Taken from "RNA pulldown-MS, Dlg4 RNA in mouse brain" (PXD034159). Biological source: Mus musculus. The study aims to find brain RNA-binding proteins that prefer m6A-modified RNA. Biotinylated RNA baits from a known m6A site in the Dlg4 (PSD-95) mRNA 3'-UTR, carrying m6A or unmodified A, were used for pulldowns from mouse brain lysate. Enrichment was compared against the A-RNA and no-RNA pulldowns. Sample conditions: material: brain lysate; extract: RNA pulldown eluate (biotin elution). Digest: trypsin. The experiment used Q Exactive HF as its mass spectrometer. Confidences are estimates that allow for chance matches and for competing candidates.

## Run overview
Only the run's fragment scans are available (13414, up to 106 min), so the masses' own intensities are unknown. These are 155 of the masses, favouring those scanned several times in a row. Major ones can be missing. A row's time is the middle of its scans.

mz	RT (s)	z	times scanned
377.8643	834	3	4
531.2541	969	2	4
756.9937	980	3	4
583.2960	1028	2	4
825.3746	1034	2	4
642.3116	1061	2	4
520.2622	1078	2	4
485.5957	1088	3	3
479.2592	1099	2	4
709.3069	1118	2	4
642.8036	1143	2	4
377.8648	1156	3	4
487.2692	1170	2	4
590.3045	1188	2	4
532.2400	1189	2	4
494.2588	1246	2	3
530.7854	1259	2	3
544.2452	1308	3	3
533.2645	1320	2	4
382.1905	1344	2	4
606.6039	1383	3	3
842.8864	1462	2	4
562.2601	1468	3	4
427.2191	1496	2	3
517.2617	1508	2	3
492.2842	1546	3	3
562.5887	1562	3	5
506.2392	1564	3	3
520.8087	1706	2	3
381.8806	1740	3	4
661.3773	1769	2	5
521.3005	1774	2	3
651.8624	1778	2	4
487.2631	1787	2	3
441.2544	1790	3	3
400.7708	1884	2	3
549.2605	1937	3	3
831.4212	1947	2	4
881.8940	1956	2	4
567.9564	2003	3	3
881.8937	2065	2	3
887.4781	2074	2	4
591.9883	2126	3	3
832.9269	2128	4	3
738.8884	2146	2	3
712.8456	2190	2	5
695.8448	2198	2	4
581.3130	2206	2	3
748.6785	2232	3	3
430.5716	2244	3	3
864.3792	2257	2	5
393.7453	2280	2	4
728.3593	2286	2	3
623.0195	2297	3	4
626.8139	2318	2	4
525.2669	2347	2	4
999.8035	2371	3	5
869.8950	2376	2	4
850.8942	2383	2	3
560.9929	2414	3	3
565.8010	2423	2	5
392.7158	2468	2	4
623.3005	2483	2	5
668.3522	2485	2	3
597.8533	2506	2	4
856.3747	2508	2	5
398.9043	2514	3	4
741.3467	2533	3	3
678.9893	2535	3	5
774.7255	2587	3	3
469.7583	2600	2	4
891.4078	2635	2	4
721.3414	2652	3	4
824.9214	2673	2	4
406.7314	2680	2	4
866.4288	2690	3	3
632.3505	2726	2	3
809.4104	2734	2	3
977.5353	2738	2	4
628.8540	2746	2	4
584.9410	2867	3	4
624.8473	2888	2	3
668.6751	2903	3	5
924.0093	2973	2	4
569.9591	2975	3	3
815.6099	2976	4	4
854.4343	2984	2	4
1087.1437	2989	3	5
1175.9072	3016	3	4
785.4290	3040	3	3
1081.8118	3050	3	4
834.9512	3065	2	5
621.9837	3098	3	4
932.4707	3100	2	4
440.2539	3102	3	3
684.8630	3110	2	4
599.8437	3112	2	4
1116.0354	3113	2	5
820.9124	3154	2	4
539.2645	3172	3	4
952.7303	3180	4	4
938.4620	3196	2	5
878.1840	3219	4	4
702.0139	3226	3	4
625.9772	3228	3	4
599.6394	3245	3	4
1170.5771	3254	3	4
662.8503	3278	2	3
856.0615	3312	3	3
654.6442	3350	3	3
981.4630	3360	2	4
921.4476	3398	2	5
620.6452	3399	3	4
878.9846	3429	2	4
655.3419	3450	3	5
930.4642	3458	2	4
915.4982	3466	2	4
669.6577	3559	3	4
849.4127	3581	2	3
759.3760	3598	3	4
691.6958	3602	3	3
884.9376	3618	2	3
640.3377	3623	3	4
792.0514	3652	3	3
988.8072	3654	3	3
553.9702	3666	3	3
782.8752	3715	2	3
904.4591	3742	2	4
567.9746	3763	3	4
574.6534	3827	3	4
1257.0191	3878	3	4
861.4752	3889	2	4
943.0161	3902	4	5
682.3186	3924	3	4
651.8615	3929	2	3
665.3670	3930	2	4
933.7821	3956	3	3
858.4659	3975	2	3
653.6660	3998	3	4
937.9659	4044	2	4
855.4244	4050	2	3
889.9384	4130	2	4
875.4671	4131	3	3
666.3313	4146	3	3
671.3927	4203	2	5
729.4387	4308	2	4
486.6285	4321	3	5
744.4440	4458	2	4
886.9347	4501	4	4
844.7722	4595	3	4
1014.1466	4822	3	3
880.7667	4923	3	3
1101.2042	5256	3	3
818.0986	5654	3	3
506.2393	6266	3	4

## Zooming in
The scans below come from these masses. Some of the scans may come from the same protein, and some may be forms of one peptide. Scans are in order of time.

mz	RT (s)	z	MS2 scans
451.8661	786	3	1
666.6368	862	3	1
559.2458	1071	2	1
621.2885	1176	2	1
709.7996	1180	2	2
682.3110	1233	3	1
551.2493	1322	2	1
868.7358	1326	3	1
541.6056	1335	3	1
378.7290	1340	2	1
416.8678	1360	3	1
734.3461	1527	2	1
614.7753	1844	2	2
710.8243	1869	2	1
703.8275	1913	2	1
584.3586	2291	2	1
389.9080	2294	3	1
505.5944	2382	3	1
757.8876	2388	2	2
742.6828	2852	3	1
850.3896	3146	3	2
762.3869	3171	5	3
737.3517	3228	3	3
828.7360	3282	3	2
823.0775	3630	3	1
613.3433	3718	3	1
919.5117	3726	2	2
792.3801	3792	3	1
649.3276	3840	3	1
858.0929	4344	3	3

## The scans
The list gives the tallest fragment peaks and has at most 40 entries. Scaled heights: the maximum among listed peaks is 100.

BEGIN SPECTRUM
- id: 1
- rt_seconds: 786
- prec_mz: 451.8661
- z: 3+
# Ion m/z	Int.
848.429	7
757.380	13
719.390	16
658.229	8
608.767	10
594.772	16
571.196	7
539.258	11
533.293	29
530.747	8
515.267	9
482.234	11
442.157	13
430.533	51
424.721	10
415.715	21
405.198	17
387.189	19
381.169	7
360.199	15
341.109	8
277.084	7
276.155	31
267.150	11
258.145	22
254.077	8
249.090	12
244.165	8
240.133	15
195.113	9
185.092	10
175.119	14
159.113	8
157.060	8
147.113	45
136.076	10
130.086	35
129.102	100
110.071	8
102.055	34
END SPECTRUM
Fragment matches: 129.102 y1-H2O, 430.533 prec-CH4SO(3+), 147.113 y1, 130.086 y1-NH3, 102.055 immonium E, 276.155 y2, 533.293 y4, 258.145 y2-H2O, 415.715 y7-H2O(2+), 387.189 y3-H2O, 405.198 y3, 719.390 y6, 594.772 y10-H2O(2+), 360.199 y6(2+), 442.157 b4-CH4SO, 249.090 a2, 267.150 y4(2+), 482.234 y8(2+), 539.258 y9(2+), 424.721 y7(2+), 530.747 y9-NH3(2+), 658.229 b6-CH4SO, 277.084 b2, 848.429 y7, 571.196 b5-CH4SO
Call: M(ox)ENDESVKEEK, 0.99

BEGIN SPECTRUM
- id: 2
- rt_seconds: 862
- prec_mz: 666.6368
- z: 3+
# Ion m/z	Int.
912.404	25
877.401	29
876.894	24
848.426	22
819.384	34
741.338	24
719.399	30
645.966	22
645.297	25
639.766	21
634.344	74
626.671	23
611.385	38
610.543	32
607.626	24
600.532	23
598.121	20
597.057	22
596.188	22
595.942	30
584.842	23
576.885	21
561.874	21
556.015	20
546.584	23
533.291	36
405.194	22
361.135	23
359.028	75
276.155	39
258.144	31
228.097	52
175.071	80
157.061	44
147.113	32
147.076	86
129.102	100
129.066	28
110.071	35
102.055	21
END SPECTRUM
Compared with scan 1, the neutral mass is about 644.31 Da heavier. The peaks in common include that scan's y1, y2, y3, y4, y6 and y7.
Fragment matches: 129.102 y1-H2O, 147.076 a2, 175.071 b2, 228.097 b3-H2O, 157.061 b2-H2O, 276.155 y2, 533.291 y4, 819.384 y14(2+), 147.113 y1, 258.144 y2-H2O, 719.399 y6, 877.401 y15(2+) isotope, 645.297 prec-CH4SO(3+), 912.404 y16(2+), 741.338 y12(2+), 876.894 y15(2+), 361.135 b4, 405.194 y3, 848.426 y7, 102.055 immonium E
Call: SSAN(deam)GVKM(ox)ENDESVKEEK, 0.99

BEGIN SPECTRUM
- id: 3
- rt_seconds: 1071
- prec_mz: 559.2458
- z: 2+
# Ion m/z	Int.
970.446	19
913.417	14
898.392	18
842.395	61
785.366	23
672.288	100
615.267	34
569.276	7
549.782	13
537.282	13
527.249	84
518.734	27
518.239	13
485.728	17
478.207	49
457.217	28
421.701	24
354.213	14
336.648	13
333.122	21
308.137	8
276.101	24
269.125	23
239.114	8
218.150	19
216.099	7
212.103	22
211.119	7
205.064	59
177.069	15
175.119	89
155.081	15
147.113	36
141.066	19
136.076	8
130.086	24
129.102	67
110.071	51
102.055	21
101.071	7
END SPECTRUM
Fragment matches: 672.288 y6, 175.119 y1, 527.249 prec-CH4SO(2+), 842.395 y8, 205.064 b2, 110.071 immonium H, 478.207 y4, 615.267 y5, 457.217 y9(2+), 421.701 y8(2+), 276.101 b3, 785.366 y7, 269.125 b4-CH4SO, 212.103 b3-CH4SO, 333.122 b4, 970.446 y10, 141.066 b2-CH4SO, 485.728 y10(2+), 177.069 a2, 336.648 y6(2+), 308.137 y5(2+)
Call: M(ox)GAGLGHGMDR, 0.99

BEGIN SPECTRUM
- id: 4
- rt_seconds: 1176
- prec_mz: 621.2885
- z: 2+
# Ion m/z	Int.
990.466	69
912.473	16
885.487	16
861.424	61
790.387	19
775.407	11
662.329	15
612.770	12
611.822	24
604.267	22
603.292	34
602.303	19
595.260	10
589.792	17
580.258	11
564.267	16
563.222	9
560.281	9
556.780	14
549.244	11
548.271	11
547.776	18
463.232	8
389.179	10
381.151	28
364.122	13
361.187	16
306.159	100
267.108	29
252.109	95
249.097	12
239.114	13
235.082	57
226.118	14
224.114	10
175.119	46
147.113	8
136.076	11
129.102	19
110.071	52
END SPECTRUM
Fragment matches: 306.159 y2, 252.109 b2, 990.466 y8, 861.424 y7, 235.082 b2-NH3, 110.071 immonium H, 175.119 y1, 267.108 internal HE, 381.151 b3, 790.387 y6, 564.267 y9(2+), 662.329 y5, 239.114 internal HE-CO, 364.122 b3-NH3, 249.097 internal HE-H2O, 612.770 prec-NH3(2+), 549.244 y4, 224.114 a2, 563.222 b5-NH3
Call: NHEAQIQDMR, 0.99

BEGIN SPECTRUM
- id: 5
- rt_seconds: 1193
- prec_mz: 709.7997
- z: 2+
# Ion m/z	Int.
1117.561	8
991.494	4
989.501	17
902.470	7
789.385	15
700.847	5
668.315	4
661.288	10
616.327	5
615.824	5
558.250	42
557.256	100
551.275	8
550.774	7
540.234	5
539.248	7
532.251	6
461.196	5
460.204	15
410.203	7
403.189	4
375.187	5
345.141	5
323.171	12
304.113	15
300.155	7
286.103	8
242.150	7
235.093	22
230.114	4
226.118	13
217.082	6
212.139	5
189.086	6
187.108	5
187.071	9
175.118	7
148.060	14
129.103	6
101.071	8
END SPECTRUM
Fragment matches: 557.256 y5, 235.093 y2, 460.204 y4, 304.113 b3, 148.060 y1, 226.118 internal QP, 323.171 internal QPP, 286.103 b3-H2O, 101.071 immonium Q, 539.248 y5-H2O, 410.203 internal PPQS, 217.082 y2-H2O, 189.086 b2, 345.141 y3-H2O, 540.234 y5-NH3, 230.114 internal TQ
Call: TSDVN(deam)DTQPPQSE, 0.75; TSDVNDTQ(deam)PPQSE, 0.20

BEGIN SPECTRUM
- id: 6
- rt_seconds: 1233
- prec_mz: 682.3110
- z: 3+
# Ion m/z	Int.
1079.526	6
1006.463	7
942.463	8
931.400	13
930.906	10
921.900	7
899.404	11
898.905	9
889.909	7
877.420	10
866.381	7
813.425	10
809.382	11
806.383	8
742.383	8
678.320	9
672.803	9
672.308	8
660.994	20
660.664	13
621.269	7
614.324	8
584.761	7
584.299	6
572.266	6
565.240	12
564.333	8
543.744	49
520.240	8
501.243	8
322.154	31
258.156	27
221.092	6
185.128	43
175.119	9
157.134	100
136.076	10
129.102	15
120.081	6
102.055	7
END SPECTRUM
Fragment matches: 157.134 a2, 185.128 b2, 322.154 y2, 258.156 y2-CH4SO, 931.400 y15(2+) isotope, 565.240 y4, 899.404 y15-CH4SO(2+) isotope, 813.425 y7-CH4SO, 877.420 y7, 930.906 y15(2+), 678.320 y5, 175.119 y1, 898.905 y15-CH4SO(2+), 614.324 y5-CH4SO, 501.243 y4-CH4SO, 742.383 y6-CH4SO, 942.463 y8-CH4SO, 806.383 y6, 520.240 b9(2+), 621.269 y10-NH3(2+), 584.761 b10(2+), 866.381 y14(2+), 921.900 y15-H2O(2+), 1006.463 y8, 102.055 immonium E, 572.266 y9(2+), 1079.526 y9-CH4SO
Call: ALEDETKN(deam)HEAQIQDM(ox)R, 0.90

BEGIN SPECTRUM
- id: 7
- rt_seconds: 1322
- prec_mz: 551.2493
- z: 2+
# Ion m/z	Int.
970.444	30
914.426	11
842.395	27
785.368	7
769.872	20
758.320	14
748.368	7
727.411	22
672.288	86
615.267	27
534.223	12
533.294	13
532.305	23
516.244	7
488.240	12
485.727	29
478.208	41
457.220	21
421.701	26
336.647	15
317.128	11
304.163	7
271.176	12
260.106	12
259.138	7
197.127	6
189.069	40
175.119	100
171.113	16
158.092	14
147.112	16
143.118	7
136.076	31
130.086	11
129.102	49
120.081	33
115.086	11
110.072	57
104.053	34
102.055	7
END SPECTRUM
Relative to scan 3, the neutral mass is about 15.99 Da lighter. Shared peaks include that scan's y6, y6(2+), y7, y8, y8(2+), y9(2+), y10 and y10(2+). Shifted by that mass: that scan's b2 to 189.069, b3 to 260.106, b4 to 317.128.
Fragment matches: 175.119 y1, 672.288 y6, 110.072 immonium H, 478.208 y4, 189.069 b2, 104.053 immonium M, 970.444 y10, 485.727 y10(2+), 842.395 y8, 615.267 y5, 421.701 y8(2+), 457.220 y9(2+), 171.113 internal GL, 336.647 y6(2+), 158.092 y1-NH3, 260.106 b3, 317.128 b4, 143.118 internal GL-CO, 785.368 y7
Call: MGAGLGHGMDR, 0.99

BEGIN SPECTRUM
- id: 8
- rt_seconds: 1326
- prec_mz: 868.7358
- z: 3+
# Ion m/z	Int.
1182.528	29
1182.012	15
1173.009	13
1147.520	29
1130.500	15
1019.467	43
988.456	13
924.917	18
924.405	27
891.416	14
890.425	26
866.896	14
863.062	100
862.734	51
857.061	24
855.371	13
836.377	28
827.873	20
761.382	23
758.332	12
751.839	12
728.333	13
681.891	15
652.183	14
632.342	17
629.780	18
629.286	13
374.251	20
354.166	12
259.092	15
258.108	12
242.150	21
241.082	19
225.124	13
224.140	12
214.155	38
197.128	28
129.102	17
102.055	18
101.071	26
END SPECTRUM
Fragment matches: 863.062 prec-NH3(3+), 862.734 prec-H2O(3+), 1019.467 y8, 214.155 a2, 1147.520 y9, 924.405 y15(2+), 890.425 y7, 101.071 a1, 761.382 y6, 242.150 b2, 374.251 y3, 241.082 internal EE-H2O, 102.055 immonium E, 629.780 y10-NH3(2+), 129.102 y1-H2O, 632.342 y5, 259.092 internal EE, 1182.012 y19(2+), 1130.500 y9-NH3, 866.896 y14(2+), 629.286 b5, 225.124 b2-NH3, 855.371 b7-NH3, 1173.009 y19-H2O(2+), 988.456 y16(2+), 258.108 internal QE, 224.140 b2-H2O, 758.332 y12-NH3(2+), 354.166 b3-NH3
Call: QLEEEKN(deam)SLQEQQEEEEEARK, 0.90

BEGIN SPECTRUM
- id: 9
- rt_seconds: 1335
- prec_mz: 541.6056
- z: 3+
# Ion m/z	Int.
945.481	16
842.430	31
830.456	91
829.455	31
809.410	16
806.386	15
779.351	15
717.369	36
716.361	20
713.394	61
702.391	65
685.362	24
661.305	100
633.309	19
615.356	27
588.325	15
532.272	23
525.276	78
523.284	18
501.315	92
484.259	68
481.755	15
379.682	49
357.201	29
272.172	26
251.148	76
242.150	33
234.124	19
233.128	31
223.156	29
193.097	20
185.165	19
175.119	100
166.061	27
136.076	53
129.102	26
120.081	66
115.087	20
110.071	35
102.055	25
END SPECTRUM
Fragment matches: 175.119 y1, 661.305 b6, 501.315 y4, 120.081 immonium F, 702.391 y6, 136.076 immonium Y, 379.682 b7(2+), 615.356 y5, 102.055 immonium E, 685.362 y6-NH3, 633.309 a6, 945.481 y8-NH3, 481.755 y8(2+)
Call: GGNRFEPYSNPTKR, 0.99

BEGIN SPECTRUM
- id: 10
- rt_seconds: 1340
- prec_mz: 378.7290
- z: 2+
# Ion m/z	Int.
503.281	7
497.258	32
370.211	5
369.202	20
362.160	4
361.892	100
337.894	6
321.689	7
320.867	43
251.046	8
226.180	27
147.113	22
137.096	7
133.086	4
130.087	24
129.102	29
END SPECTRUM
Fragment matches: none
Call: none found

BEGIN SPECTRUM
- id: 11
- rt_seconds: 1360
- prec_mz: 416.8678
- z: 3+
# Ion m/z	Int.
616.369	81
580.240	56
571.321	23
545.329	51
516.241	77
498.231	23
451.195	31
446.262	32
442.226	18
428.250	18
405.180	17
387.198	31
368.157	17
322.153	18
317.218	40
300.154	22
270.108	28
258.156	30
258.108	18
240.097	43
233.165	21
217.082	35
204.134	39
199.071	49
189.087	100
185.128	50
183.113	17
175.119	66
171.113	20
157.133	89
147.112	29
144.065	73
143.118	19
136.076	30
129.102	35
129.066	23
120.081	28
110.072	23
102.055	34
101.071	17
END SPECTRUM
Fragment matches: 157.133 a2, 516.241 y4-CH4SO, 175.119 y1, 580.240 y4, 185.128 b2, 102.055 immonium E, 451.195 y3, 387.198 y3-CH4SO, 258.156 y2-CH4SO, 442.226 b4, 322.153 y2, 101.071 immonium Q
Call: ALEQQVEEM(ox)R, 0.99
Likely interfering peptide: DTAVELGK (2+, m/z 416.72): 147.112 y1, 204.134 y2, 217.082 b2, 317.218 y3, 446.262 y4, 545.329 y5, 616.369 y6

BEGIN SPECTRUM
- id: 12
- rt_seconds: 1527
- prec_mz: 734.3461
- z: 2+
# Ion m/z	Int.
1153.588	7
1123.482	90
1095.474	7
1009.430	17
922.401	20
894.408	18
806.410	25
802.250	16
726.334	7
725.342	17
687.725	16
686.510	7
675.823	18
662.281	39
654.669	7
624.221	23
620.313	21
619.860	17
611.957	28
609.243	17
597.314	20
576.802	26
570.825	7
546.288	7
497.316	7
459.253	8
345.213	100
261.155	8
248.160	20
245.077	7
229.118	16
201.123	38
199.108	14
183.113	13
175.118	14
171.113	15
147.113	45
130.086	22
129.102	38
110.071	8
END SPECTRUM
Fragment matches: 345.213 y3, 1123.482 b10, 147.113 y1, 662.281 b6, 129.102 y1-H2O, 806.410 y7, 130.086 y1-NH3, 248.160 y2, 922.401 b8, 894.408 a8, 1009.430 b9, 725.342 prec-H2O(2+), 171.113 internal PT-CO, 199.108 internal PT, 459.253 y4, 546.288 y5
Call: GGN(deam)RFEPYSNPTK, 0.90

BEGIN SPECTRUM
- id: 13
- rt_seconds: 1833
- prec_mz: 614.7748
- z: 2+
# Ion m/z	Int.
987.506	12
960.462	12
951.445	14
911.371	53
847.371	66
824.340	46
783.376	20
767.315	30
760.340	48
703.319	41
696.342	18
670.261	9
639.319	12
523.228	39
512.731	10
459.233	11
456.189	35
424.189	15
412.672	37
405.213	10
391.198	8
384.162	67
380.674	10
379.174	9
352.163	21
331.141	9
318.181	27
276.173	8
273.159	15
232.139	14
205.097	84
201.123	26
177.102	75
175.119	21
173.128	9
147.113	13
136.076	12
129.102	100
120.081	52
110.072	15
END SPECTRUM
Fragment matches: 205.097 b2, 177.102 a2, 384.162 y7(2+), 847.371 y9-CH4SO, 911.371 y9, 120.081 immonium F, 760.340 y8-CH4SO, 824.340 y8, 703.319 y7-CH4SO, 523.228 y5, 412.672 y8(2+), 456.189 y9(2+), 767.315 y7, 318.181 b3, 201.123 internal LS, 175.119 y1, 352.163 y7-CH4SO(2+), 424.189 y9-CH4SO(2+), 459.233 y5-CH4SO, 512.731 y10(2+), 405.213 b4, 380.674 y8-CH4SO(2+), 173.128 internal LS-CO, 670.261 y6, 379.174 y3
Call: GFLSGPM(ox)GSGM(ox)R, 0.99

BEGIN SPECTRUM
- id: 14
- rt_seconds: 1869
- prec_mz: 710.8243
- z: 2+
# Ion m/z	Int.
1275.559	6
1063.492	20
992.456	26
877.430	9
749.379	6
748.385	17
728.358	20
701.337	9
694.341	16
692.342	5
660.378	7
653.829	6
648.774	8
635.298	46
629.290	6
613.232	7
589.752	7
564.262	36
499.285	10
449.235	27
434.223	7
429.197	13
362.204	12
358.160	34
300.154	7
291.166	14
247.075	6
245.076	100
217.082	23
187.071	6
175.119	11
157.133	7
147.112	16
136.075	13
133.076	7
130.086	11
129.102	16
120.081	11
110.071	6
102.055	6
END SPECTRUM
Fragment matches: 245.076 b2, 635.298 y7, 564.262 y6, 358.160 b3, 449.235 y5, 992.456 y10, 217.082 a2, 1063.492 y11, 748.385 y8, 147.112 y1, 129.102 y1-H2O, 291.166 y3, 429.197 b4, 362.204 y4, 130.086 y1-NH3, 877.430 y9, 300.154 internal LAD, 187.071 internal AD, 102.055 immonium E
Call: DELADEIAN(deam)SASGK, 0.99

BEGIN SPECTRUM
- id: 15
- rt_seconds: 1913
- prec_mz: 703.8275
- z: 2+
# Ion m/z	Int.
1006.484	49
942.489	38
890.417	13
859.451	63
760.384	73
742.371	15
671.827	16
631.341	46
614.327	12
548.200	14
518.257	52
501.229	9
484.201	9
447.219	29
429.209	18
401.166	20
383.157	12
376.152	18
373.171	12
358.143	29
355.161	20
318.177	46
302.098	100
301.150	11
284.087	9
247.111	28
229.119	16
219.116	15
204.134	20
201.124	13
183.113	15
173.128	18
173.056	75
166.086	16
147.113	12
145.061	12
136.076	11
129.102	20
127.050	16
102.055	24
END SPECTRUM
Fragment matches: 302.098 b3, 173.056 b2, 760.384 y7, 859.451 y8, 518.257 y5, 1006.484 y9, 631.341 y6, 318.177 y3, 942.489 y9-CH4SO, 447.219 y4, 358.143 internal EVM(ox)-H2O, 247.111 internal VM(ox), 102.055 immonium E, 401.166 b4, 204.134 y2, 129.102 y1-H2O, 376.152 internal EVM(ox), 429.209 y4-H2O, 229.119 internal EV, 671.827 prec-CH4SO(2+), 742.371 y7-H2O, 219.116 internal VM(ox)-CO, 548.200 b5, 201.124 internal EV-CO, 145.061 a2, 383.157 b4-H2O, 373.171 a4, 147.113 y1, 301.150 y3-NH3, 501.229 y5-NH3, 484.201 b5-CH4SO, 284.087 b3-H2O
Call: GDEVM(ox)VELAENGK, 0.99

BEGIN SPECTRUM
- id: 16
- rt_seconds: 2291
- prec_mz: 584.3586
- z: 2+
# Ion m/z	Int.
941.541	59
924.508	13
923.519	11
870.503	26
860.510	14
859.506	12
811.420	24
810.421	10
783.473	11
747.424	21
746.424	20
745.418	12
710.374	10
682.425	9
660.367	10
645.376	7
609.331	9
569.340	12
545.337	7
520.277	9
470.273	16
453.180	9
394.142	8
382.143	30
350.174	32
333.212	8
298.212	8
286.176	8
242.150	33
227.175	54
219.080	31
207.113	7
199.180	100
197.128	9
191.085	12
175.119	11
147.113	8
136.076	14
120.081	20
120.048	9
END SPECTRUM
Fragment matches: 199.180 a2, 941.541 y9, 227.175 b2, 870.503 y8, 470.273 y4, 924.508 y9-NH3, 569.340 y5, 783.473 y7, 682.425 y6, 147.113 y1, 333.212 y3, 298.212 b3
Call: LLASTLVHSVK, 0.99

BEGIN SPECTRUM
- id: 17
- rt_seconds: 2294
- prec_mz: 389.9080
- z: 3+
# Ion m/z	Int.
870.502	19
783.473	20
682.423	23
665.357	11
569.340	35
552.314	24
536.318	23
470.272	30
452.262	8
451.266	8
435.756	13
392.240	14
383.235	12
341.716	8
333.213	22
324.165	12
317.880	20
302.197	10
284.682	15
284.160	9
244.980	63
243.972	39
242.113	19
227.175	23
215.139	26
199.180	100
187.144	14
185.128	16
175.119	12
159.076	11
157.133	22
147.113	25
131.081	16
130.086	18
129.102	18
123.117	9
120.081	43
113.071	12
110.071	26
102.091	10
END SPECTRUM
Same neutral mass as scan 16, at another charge and at about the same time. Shared peaks include that scan's b2, y1, y3, y4, y5, y6, y7 and y8.
Fragment matches: 199.180 a2, 569.340 y5, 470.272 y4, 215.139 internal TL, 110.071 immonium H, 147.113 y1, 552.314 y5-NH3, 682.423 y6, 227.175 b2, 333.213 y3, 157.133 internal LA-CO, 783.473 y7, 870.502 y8, 130.086 y1-NH3, 129.102 y1-H2O, 131.081 internal AS-CO, 185.128 internal LA, 187.144 internal TL-CO, 392.240 y7(2+), 435.756 y8(2+), 383.235 y7-H2O(2+), 324.165 internal VHS, 159.076 internal AS, 452.262 y4-H2O, 341.716 y6(2+), 451.266 internal TLVH
Call: LLASTLVHSVK, 0.99

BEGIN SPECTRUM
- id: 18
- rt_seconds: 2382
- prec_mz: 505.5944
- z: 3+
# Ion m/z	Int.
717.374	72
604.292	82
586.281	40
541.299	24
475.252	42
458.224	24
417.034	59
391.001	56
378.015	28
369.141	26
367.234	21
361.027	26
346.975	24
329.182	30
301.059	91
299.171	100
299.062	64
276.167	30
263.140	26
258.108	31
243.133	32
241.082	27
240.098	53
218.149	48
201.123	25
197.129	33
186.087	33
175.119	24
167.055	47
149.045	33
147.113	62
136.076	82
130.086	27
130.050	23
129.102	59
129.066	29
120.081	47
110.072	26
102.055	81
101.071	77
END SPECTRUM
Fragment matches: 299.171 b3, 604.292 y5, 102.055 immonium E, 101.071 immonium Q, 717.374 y6, 147.113 y1, 129.102 y1-H2O, 218.149 y2, 475.252 y4, 586.281 y5-H2O, 329.182 y3-H2O, 130.086 y1-NH3, 201.123 y2-NH3, 541.299 b5, 458.224 y4-NH3
Call: IGQLEEQLEQEAK, 0.99

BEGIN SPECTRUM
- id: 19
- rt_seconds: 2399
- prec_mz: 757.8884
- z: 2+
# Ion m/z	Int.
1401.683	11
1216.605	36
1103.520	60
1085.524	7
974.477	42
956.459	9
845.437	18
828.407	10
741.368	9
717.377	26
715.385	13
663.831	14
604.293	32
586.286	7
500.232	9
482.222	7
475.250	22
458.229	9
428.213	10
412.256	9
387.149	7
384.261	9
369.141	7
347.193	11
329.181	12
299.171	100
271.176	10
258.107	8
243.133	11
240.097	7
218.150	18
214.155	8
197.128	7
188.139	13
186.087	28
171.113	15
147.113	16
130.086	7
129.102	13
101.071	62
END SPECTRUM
Same neutral mass as scan 18, in a different charge state and at about the same time. Recurring here: that scan's b3, y1, y2, y4, y5 and y6.
Fragment matches: 299.171 b3, 101.071 immonium Q, 1103.520 y9, 974.477 y8, 1216.605 y10, 604.293 y5, 186.087 internal GQ, 717.377 y6, 475.250 y4, 218.150 y2, 845.437 y7, 147.113 y1, 171.113 b2, 663.831 y11-H2O(2+), 129.102 y1-H2O, 329.181 y3-H2O, 347.193 y3, 1401.683 y12, 243.133 internal LE, 271.176 a3, 828.407 y7-NH3, 428.213 internal GQLE, 412.256 b4, 458.229 y4-NH3, 500.232 internal QLEE, 956.459 y8-H2O, 384.261 a4, 258.107 internal EQ, 130.086 y1-NH3, 586.286 y5-H2O, 369.141 internal EEQ-H2O, 240.097 internal EQ-H2O, 387.149 internal EEQ
Call: IGQLEEQLEQEAK, 0.99

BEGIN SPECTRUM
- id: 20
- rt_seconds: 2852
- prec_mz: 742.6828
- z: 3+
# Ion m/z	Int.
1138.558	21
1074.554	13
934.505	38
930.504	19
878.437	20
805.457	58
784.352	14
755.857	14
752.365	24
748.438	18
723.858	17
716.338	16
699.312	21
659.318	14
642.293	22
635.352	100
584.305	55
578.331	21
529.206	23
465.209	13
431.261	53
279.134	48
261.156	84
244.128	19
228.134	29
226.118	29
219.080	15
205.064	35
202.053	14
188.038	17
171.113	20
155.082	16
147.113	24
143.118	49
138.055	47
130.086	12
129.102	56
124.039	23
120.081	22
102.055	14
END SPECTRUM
Fragment matches: 635.352 y6, 261.156 y2, 805.457 y8, 129.102 y1-H2O, 431.261 y4, 143.118 a2, 934.505 y9, 205.064 internal GM(ox), 228.134 b3, 226.118 internal GPA, 147.113 y1, 529.206 b6-NH3, 120.081 immonium F, 642.293 b7-NH3, 699.312 b8-NH3, 578.331 y5, 171.113 b2, 244.128 y2-NH3, 748.438 y7, 155.082 internal GP, 716.338 b8, 102.055 immonium E, 755.857 y15(2+), 659.318 b7, 130.086 y1-NH3
Call: GIGM(ox)GNLGPAGMGM(diox)EGIGFGINK, 0.45; GIGM(ox)GNLGPAGM(diox)GMEGIGFGINK, 0.40

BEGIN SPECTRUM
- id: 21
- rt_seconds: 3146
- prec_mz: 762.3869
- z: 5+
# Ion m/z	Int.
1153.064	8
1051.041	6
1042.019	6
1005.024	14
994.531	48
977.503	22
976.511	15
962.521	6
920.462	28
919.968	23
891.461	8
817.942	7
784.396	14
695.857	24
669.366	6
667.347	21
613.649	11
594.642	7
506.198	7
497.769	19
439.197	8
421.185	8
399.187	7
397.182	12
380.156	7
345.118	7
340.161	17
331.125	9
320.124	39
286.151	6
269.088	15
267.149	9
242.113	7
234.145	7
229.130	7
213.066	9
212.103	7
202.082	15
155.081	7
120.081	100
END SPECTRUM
Fragment matches: 120.081 immonium F, 994.531 y9, 320.124 b3, 695.857 y14(2+), 977.503 y9-NH3, 667.347 y13(2+), 497.769 y9(2+), 340.161 internal PGGQ, 784.396 y7, 1153.064 b22(2+), 155.081 internal GP, 212.103 internal GPG, 234.145 y2, 1042.019 b20-H2O(2+), 669.366 y6, 286.151 internal ER, 1051.041 b20(2+)
Call: GDFFPPERPQQLPHGLGGIGM(ox)GLGPGGQPIDANHLSK, 0.90

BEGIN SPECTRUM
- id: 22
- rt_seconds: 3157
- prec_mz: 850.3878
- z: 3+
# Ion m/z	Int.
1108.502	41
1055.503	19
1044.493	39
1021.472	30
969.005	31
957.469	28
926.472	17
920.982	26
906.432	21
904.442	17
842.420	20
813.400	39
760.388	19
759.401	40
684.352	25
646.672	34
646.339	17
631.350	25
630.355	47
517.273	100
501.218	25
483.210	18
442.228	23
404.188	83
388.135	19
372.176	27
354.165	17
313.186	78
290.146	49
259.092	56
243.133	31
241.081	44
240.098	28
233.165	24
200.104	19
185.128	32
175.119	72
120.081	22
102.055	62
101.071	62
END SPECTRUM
Fragment matches: 517.273 y4, 404.188 y3, 313.186 b3, 175.119 y1, 101.071 immonium Q, 102.055 immonium E, 259.092 internal EE, 290.146 y2, 630.355 y5, 241.081 internal EE-H2O, 1108.502 y9, 759.401 y6, 813.400 b7, 1044.493 y9-CH4SO, 185.128 b2, 243.133 internal LE, 1021.472 y8, 957.469 y8-CH4SO, 372.176 internal LEE, 684.352 b6, 501.218 internal LEEE, 442.228 internal AQLE, 906.432 y7, 200.104 internal AQ, 388.135 internal EEE, 354.165 internal LEE-H2O, 926.472 b8
Call: IAQLEEELEEEQSN(deam)M(ox)ELLNDR, 0.98

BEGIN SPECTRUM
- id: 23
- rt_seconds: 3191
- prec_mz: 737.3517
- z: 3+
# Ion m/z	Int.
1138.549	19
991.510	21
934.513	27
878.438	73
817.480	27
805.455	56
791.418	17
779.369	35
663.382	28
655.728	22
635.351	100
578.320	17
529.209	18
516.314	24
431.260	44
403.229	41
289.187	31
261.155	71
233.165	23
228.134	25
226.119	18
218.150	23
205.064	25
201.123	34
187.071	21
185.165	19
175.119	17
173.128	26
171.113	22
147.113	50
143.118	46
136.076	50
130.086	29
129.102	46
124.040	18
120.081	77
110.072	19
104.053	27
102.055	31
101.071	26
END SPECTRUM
Fragment matches: 635.351 y6, 120.081 immonium F, 261.155 y2, 805.455 y8, 147.113 y1, 129.102 y1-H2O, 143.118 a2, 431.260 y4, 403.229 y8(2+), 102.055 immonium E, 130.086 y1-NH3, 104.053 immonium M, 205.064 internal GM(ox), 228.134 b3, 171.113 b2, 187.071 internal EG, 1138.549 y11, 529.209 b6-NH3, 226.119 internal GPA
Call: GIGM(ox)GNLGPAGMGM(ox)EGIGFGINK, 0.60; GIGMGNLGPAGM(ox)GM(ox)EGIGFGINK, 0.25; something else, 0.15

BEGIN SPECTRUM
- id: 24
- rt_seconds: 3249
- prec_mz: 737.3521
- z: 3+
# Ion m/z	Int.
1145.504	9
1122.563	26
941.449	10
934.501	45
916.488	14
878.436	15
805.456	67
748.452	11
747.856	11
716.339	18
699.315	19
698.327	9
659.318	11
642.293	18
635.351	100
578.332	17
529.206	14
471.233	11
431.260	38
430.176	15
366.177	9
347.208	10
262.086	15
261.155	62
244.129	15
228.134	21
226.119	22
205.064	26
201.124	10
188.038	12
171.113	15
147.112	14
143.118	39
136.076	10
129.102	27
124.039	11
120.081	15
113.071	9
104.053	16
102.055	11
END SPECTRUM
Fragment matches: 635.351 y6, 805.456 y8, 261.155 y2, 934.501 y9, 143.118 a2, 431.260 y4, 129.102 y1-H2O, 205.064 internal GM(ox), 1122.563 y11, 226.119 internal GPA, 228.134 b3, 699.315 b8-NH3, 642.293 b7-NH3, 716.339 b8, 578.332 y5, 104.053 immonium M, 120.081 immonium F, 430.176 internal PAGM(ox)G, 262.086 internal GM(ox)G, 171.113 b2, 244.129 y2-NH3, 147.112 y1, 916.488 y9-H2O, 529.206 b6-NH3, 659.318 b7, 102.055 immonium E, 747.856 y15(2+), 941.449 b11, 698.327 b8-H2O, 1145.504 b13
Call: GIGM(ox)GNLGPAGM(ox)GMEGIGFGINK, 0.98

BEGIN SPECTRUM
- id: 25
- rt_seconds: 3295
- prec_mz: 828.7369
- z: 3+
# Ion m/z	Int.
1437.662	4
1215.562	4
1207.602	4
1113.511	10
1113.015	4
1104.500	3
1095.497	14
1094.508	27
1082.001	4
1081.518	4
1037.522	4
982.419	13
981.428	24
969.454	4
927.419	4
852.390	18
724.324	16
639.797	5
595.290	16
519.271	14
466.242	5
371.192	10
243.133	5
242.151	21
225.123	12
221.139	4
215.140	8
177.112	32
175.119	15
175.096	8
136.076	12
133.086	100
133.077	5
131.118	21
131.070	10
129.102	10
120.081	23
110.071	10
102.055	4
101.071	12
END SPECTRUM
Fragment matches: 1094.508 y8, 981.428 y7, 120.081 immonium F, 242.151 b2, 852.390 y6, 724.324 y5, 595.290 y4, 175.119 y1, 136.076 immonium Y, 225.123 b2-NH3, 101.071 immonium Q, 1113.511 b9-NH3, 110.071 immonium H, 371.192 b3, 215.140 internal Q(deam)L-CO, 466.242 y3, 243.133 internal Q(deam)L, 102.055 immonium E, 1113.015 y17-H2O(2+), 1207.602 y9, 927.419 y14(2+)
Call: LQQ(deam)LFNHTM(ox)FILEQEEYQR, 0.65; LQQLFNHTM(ox)FILEQEEYQR as its M+1 isotope, 0.20; LQ(deam)QLFNHTM(ox)FILEQEEYQR, 0.10

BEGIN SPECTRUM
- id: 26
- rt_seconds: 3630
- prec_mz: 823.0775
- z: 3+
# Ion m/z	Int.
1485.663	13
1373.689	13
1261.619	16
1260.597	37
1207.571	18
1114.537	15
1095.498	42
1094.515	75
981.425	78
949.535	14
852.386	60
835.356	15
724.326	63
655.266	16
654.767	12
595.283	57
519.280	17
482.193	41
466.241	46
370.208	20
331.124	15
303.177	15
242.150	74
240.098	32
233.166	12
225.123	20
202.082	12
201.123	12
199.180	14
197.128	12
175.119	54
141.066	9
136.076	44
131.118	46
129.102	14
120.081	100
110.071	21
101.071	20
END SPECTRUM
Fragment matches: 120.081 immonium F, 981.425 y7, 1094.515 y8, 242.150 b2, 724.326 y5, 852.386 y6, 595.283 y4, 175.119 y1, 466.241 y3, 136.076 immonium Y, 110.071 immonium H, 225.123 b2-NH3, 370.208 b3, 101.071 immonium Q, 303.177 y2, 835.356 y6-NH3
Call: LQQLFNHTMFILEQEEYQR, 0.99

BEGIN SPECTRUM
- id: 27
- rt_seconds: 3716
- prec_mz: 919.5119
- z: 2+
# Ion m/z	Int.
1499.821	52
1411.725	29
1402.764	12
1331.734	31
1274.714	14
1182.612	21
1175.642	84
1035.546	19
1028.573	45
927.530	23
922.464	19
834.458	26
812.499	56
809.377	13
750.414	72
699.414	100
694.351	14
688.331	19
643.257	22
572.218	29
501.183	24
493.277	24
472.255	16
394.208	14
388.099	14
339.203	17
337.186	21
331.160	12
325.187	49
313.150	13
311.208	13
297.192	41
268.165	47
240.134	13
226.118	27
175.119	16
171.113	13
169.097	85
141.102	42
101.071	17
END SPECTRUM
Fragment matches: 699.414 y6, 169.097 internal AP, 1175.642 y10, 750.414 y14(2+), 812.499 y7, 1499.821 y14, 325.187 internal PAGV, 268.165 b3, 1028.573 y9, 141.102 internal AP-CO, 1331.734 y12, 226.118 internal PAG, 834.458 y16(2+), 493.277 internal PAPAGV, 927.530 y8, 337.186 internal APAP, 339.203 b4, 472.255 y4-NH3, 175.119 y1, 1274.714 y11, 394.208 internal PAPAG, 240.134 internal APA, 171.113 b2, 311.208 a4, 1402.764 y13
Call: VAPAPAGVFTDIPISNIR, 0.99

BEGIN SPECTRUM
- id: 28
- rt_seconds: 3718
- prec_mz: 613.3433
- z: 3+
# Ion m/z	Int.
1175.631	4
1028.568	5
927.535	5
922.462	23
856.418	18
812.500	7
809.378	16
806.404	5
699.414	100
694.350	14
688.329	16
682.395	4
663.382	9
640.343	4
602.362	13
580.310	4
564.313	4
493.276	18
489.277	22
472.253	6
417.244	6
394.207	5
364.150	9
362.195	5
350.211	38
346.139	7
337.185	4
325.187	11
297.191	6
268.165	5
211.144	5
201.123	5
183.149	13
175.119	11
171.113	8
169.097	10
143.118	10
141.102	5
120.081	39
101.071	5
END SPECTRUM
The same neutral mass as scan 27, at another charge and at about the same time. Recurring here: scan 27's b2, b3, y1, y6, y7, y9 and y10.
Fragment matches: 699.414 y6, 120.081 immonium F, 350.211 y6(2+), 489.277 y4, 493.276 internal PAPAGV, 602.362 y5, 183.149 internal IP-CO, 175.119 y1, 325.187 internal PAGV, 169.097 internal AP, 143.118 a2, 663.382 b8, 364.150 internal FTD, 171.113 b2, 346.139 internal FTD-H2O, 812.500 y7, 472.253 y4-NH3, 211.144 internal IP, 394.207 internal PAPAG, 201.123 internal IS, 141.102 internal AP-CO, 1028.568 y9, 268.165 b3, 564.313 b7, 682.395 y6-NH3, 337.185 internal APAP, 1175.631 y10
Call: VAPAPAGVFTDIPISNIR, 0.99
Likely interfering peptide: TTQVTQFILDNYIER (3+, m/z 614.32): 417.244 y3, 580.310 y4, 694.350 y5, 806.404 b7, 809.378 y6, 922.462 y7

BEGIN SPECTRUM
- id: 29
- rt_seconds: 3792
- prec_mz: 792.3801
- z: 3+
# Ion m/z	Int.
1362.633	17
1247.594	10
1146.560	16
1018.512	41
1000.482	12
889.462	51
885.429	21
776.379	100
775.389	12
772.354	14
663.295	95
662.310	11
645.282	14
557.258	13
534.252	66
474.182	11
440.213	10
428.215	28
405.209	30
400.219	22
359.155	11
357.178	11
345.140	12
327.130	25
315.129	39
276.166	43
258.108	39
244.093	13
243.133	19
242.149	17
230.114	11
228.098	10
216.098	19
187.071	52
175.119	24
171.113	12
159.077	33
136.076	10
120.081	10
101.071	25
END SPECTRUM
Fragment matches: 776.379 y6, 663.295 y5, 534.252 y4, 187.071 b2, 889.462 y7, 276.166 y2, 1018.512 y8, 315.129 b4, 258.108 b3, 159.077 a2, 405.209 y3, 428.215 b5, 101.071 immonium Q, 327.130 internal ESQ-H2O, 175.119 y1, 400.219 a5, 885.429 b9, 243.133 internal LE, 216.098 internal SQ, 1362.633 y11, 242.149 internal QL, 1146.560 y9, 772.354 b8, 645.282 y5-H2O, 244.093 internal QD, 557.258 b6, 345.140 internal ESQ, 1000.482 y8-H2O, 171.113 internal GL, 357.178 internal LQD, 230.114 a3, 474.182 internal DTQE, 359.155 internal TQE
Call: DAAGLESQLQDTQELLQ(deam)EETR, 0.99

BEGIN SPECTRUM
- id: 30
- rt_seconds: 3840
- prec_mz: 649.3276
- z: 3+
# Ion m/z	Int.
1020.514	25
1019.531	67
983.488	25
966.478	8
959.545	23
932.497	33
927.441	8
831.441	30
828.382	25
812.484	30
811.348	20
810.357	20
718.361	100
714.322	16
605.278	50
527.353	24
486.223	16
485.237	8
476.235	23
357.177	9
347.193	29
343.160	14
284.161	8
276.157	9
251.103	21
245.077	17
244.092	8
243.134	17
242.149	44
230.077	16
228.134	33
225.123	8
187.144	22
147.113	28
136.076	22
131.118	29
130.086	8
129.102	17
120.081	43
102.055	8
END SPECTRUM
Fragment matches: 718.361 y6, 1019.531 y9, 605.278 y5, 242.149 b2, 932.497 y8, 831.441 y7, 347.193 y3, 147.113 y1, 828.382 b7, 476.235 y4, 811.348 b7-NH3, 810.357 b7-H2O, 243.134 internal EL, 129.102 y1-H2O, 245.077 internal N(deam)E, 486.223 b4, 230.077 internal DN, 714.322 b6, 343.160 internal LDN, 276.157 y2, 357.177 b3, 225.123 b2-NH3, 244.092 internal QN(deam), 130.086 y1-NH3, 102.055 immonium E, 927.441 b8
Call: LQN(deam)ELDNVSTLLEEAEK, 0.85; LQNELDN(deam)VSTLLEEAEK, 0.05

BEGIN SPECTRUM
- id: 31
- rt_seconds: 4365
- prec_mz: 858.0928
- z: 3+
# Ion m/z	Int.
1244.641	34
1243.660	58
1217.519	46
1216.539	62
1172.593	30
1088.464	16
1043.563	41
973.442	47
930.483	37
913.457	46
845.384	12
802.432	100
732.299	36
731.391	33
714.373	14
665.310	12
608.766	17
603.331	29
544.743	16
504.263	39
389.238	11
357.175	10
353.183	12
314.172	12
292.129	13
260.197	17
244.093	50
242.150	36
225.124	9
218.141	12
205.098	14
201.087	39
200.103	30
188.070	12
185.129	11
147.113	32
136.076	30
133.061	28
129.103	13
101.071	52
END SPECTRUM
Fragment matches: 802.432 y7, 1216.539 b11, 1243.660 y11, 101.071 immonium Q, 244.093 internal QD, 973.442 b9, 913.457 y8-NH3, 1043.563 y9, 504.263 y4, 201.087 internal AE, 930.483 y8, 242.150 internal LQ, 732.299 b7, 731.391 y6, 147.113 y1, 1172.593 y10, 200.103 internal QA, 603.331 y5, 260.197 y2, 1088.464 b10, 714.373 y6-NH3, 129.103 y1-H2O, 845.384 b8, 389.238 y3, 185.129 internal IA, 357.175 internal DLQ
Call: LDGETTDLQDQIAELQAQVDELK, 0.99

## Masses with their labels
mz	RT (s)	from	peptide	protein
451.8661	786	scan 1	M(ox)ENDESVKEEK	Myef2
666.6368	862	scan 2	SSAN(deam)GVKM(ox)ENDESVKEEK	Myef2
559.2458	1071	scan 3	M(ox)GAGLGHGMDR	Hnrnpm
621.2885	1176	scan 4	NHEAQIQDMR	Myh10
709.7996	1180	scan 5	TSDVN(deam)DTQPPQSE (site uncertain)	Myh10
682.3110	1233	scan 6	ALEDETKN(deam)HEAQIQDM(ox)R	Myh10
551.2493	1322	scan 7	MGAGLGHGMDR	Hnrnpm
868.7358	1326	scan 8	QLEEEKN(deam)SLQEQQEEEEEARK	Myh10
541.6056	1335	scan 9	GGNRFEPYSNPTKR	Hnrnpm
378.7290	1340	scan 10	unlabelled	-
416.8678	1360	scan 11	ALEQQVEEM(ox)R	Myh10
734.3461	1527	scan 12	GGN(deam)RFEPYSNPTK	Hnrnpm
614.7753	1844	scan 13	GFLSGPM(ox)GSGM(ox)R	Myef2
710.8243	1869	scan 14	DELADEIAN(deam)SASGK	Myh10
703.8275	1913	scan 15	GDEVM(ox)VELAENGK	Myh10
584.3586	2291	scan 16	LLASTLVHSVK	Bclaf1
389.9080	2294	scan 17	LLASTLVHSVK	Bclaf1
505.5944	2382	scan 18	IGQLEEQLEQEAK	Myh10
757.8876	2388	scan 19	IGQLEEQLEQEAK	Myh10
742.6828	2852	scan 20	GIGM(ox)GNLGPAGMGM(diox)EGIGFGINK (site uncertain)	Hnrnpm
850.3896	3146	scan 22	IAQLEEELEEEQSN(deam)M(ox)ELLNDR	Myh10
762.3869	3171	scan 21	GDFFPPERPQQLPHGLGGIGM(ox)GLGPGGQPIDANHLSK	Hnrnpm
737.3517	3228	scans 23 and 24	GIGM(ox)GNLGPAGM(ox)GMEGIGFGINK	Hnrnpm
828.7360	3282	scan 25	LQQ(deam)LFNHTM(ox)FILEQEEYQR (modification uncertain)	Myh10 (or a close relative)
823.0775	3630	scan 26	LQQLFNHTMFILEQEEYQR	Myh10 (or a close relative)
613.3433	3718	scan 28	VAPAPAGVFTDIPISNIR	Dlat
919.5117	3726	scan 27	VAPAPAGVFTDIPISNIR	Dlat
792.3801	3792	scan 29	DAAGLESQLQDTQELLQ(deam)EETR	Myh10
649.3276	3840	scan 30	LQN(deam)ELDNVSTLLEEAEK (site uncertain)	Myh10
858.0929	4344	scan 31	LDGETTDLQDQIAELQAQVDELK	Myh10

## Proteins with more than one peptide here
- Scans 1, 2 and 13: 3 peptides of Myelin expression factor 2 (Myef2, Q8C854). These scans cover residues 38-55 and 495-506 of its 591 residues.
- Scans 3, 7, 9, 12, 20, 21, 23 and 24: 5 peptides of Heterogeneous nuclear ribonucleoprotein M (Hnrnpm, Q9D0E1). These scans cover residues 56-69, 285-344 and 418-428 of its 729 residues.
- Scans 4, 5, 6, 8, 11, 14, 15, 18, 19, 22, 25, 26, 29, 30 and 31: 13 peptides of Myosin-10 (Myh10, Q61879). These scans cover residues 55-67, 483-501, 1060-1082, 1182-1198, 1285-1301, 1309-1329, 1340-1360, 1536-1545, 1711-1724, 1738-1758, 1823-1835 and 1964-1976 of its 1976 residues. 1 of the peptides could also come from a close relative.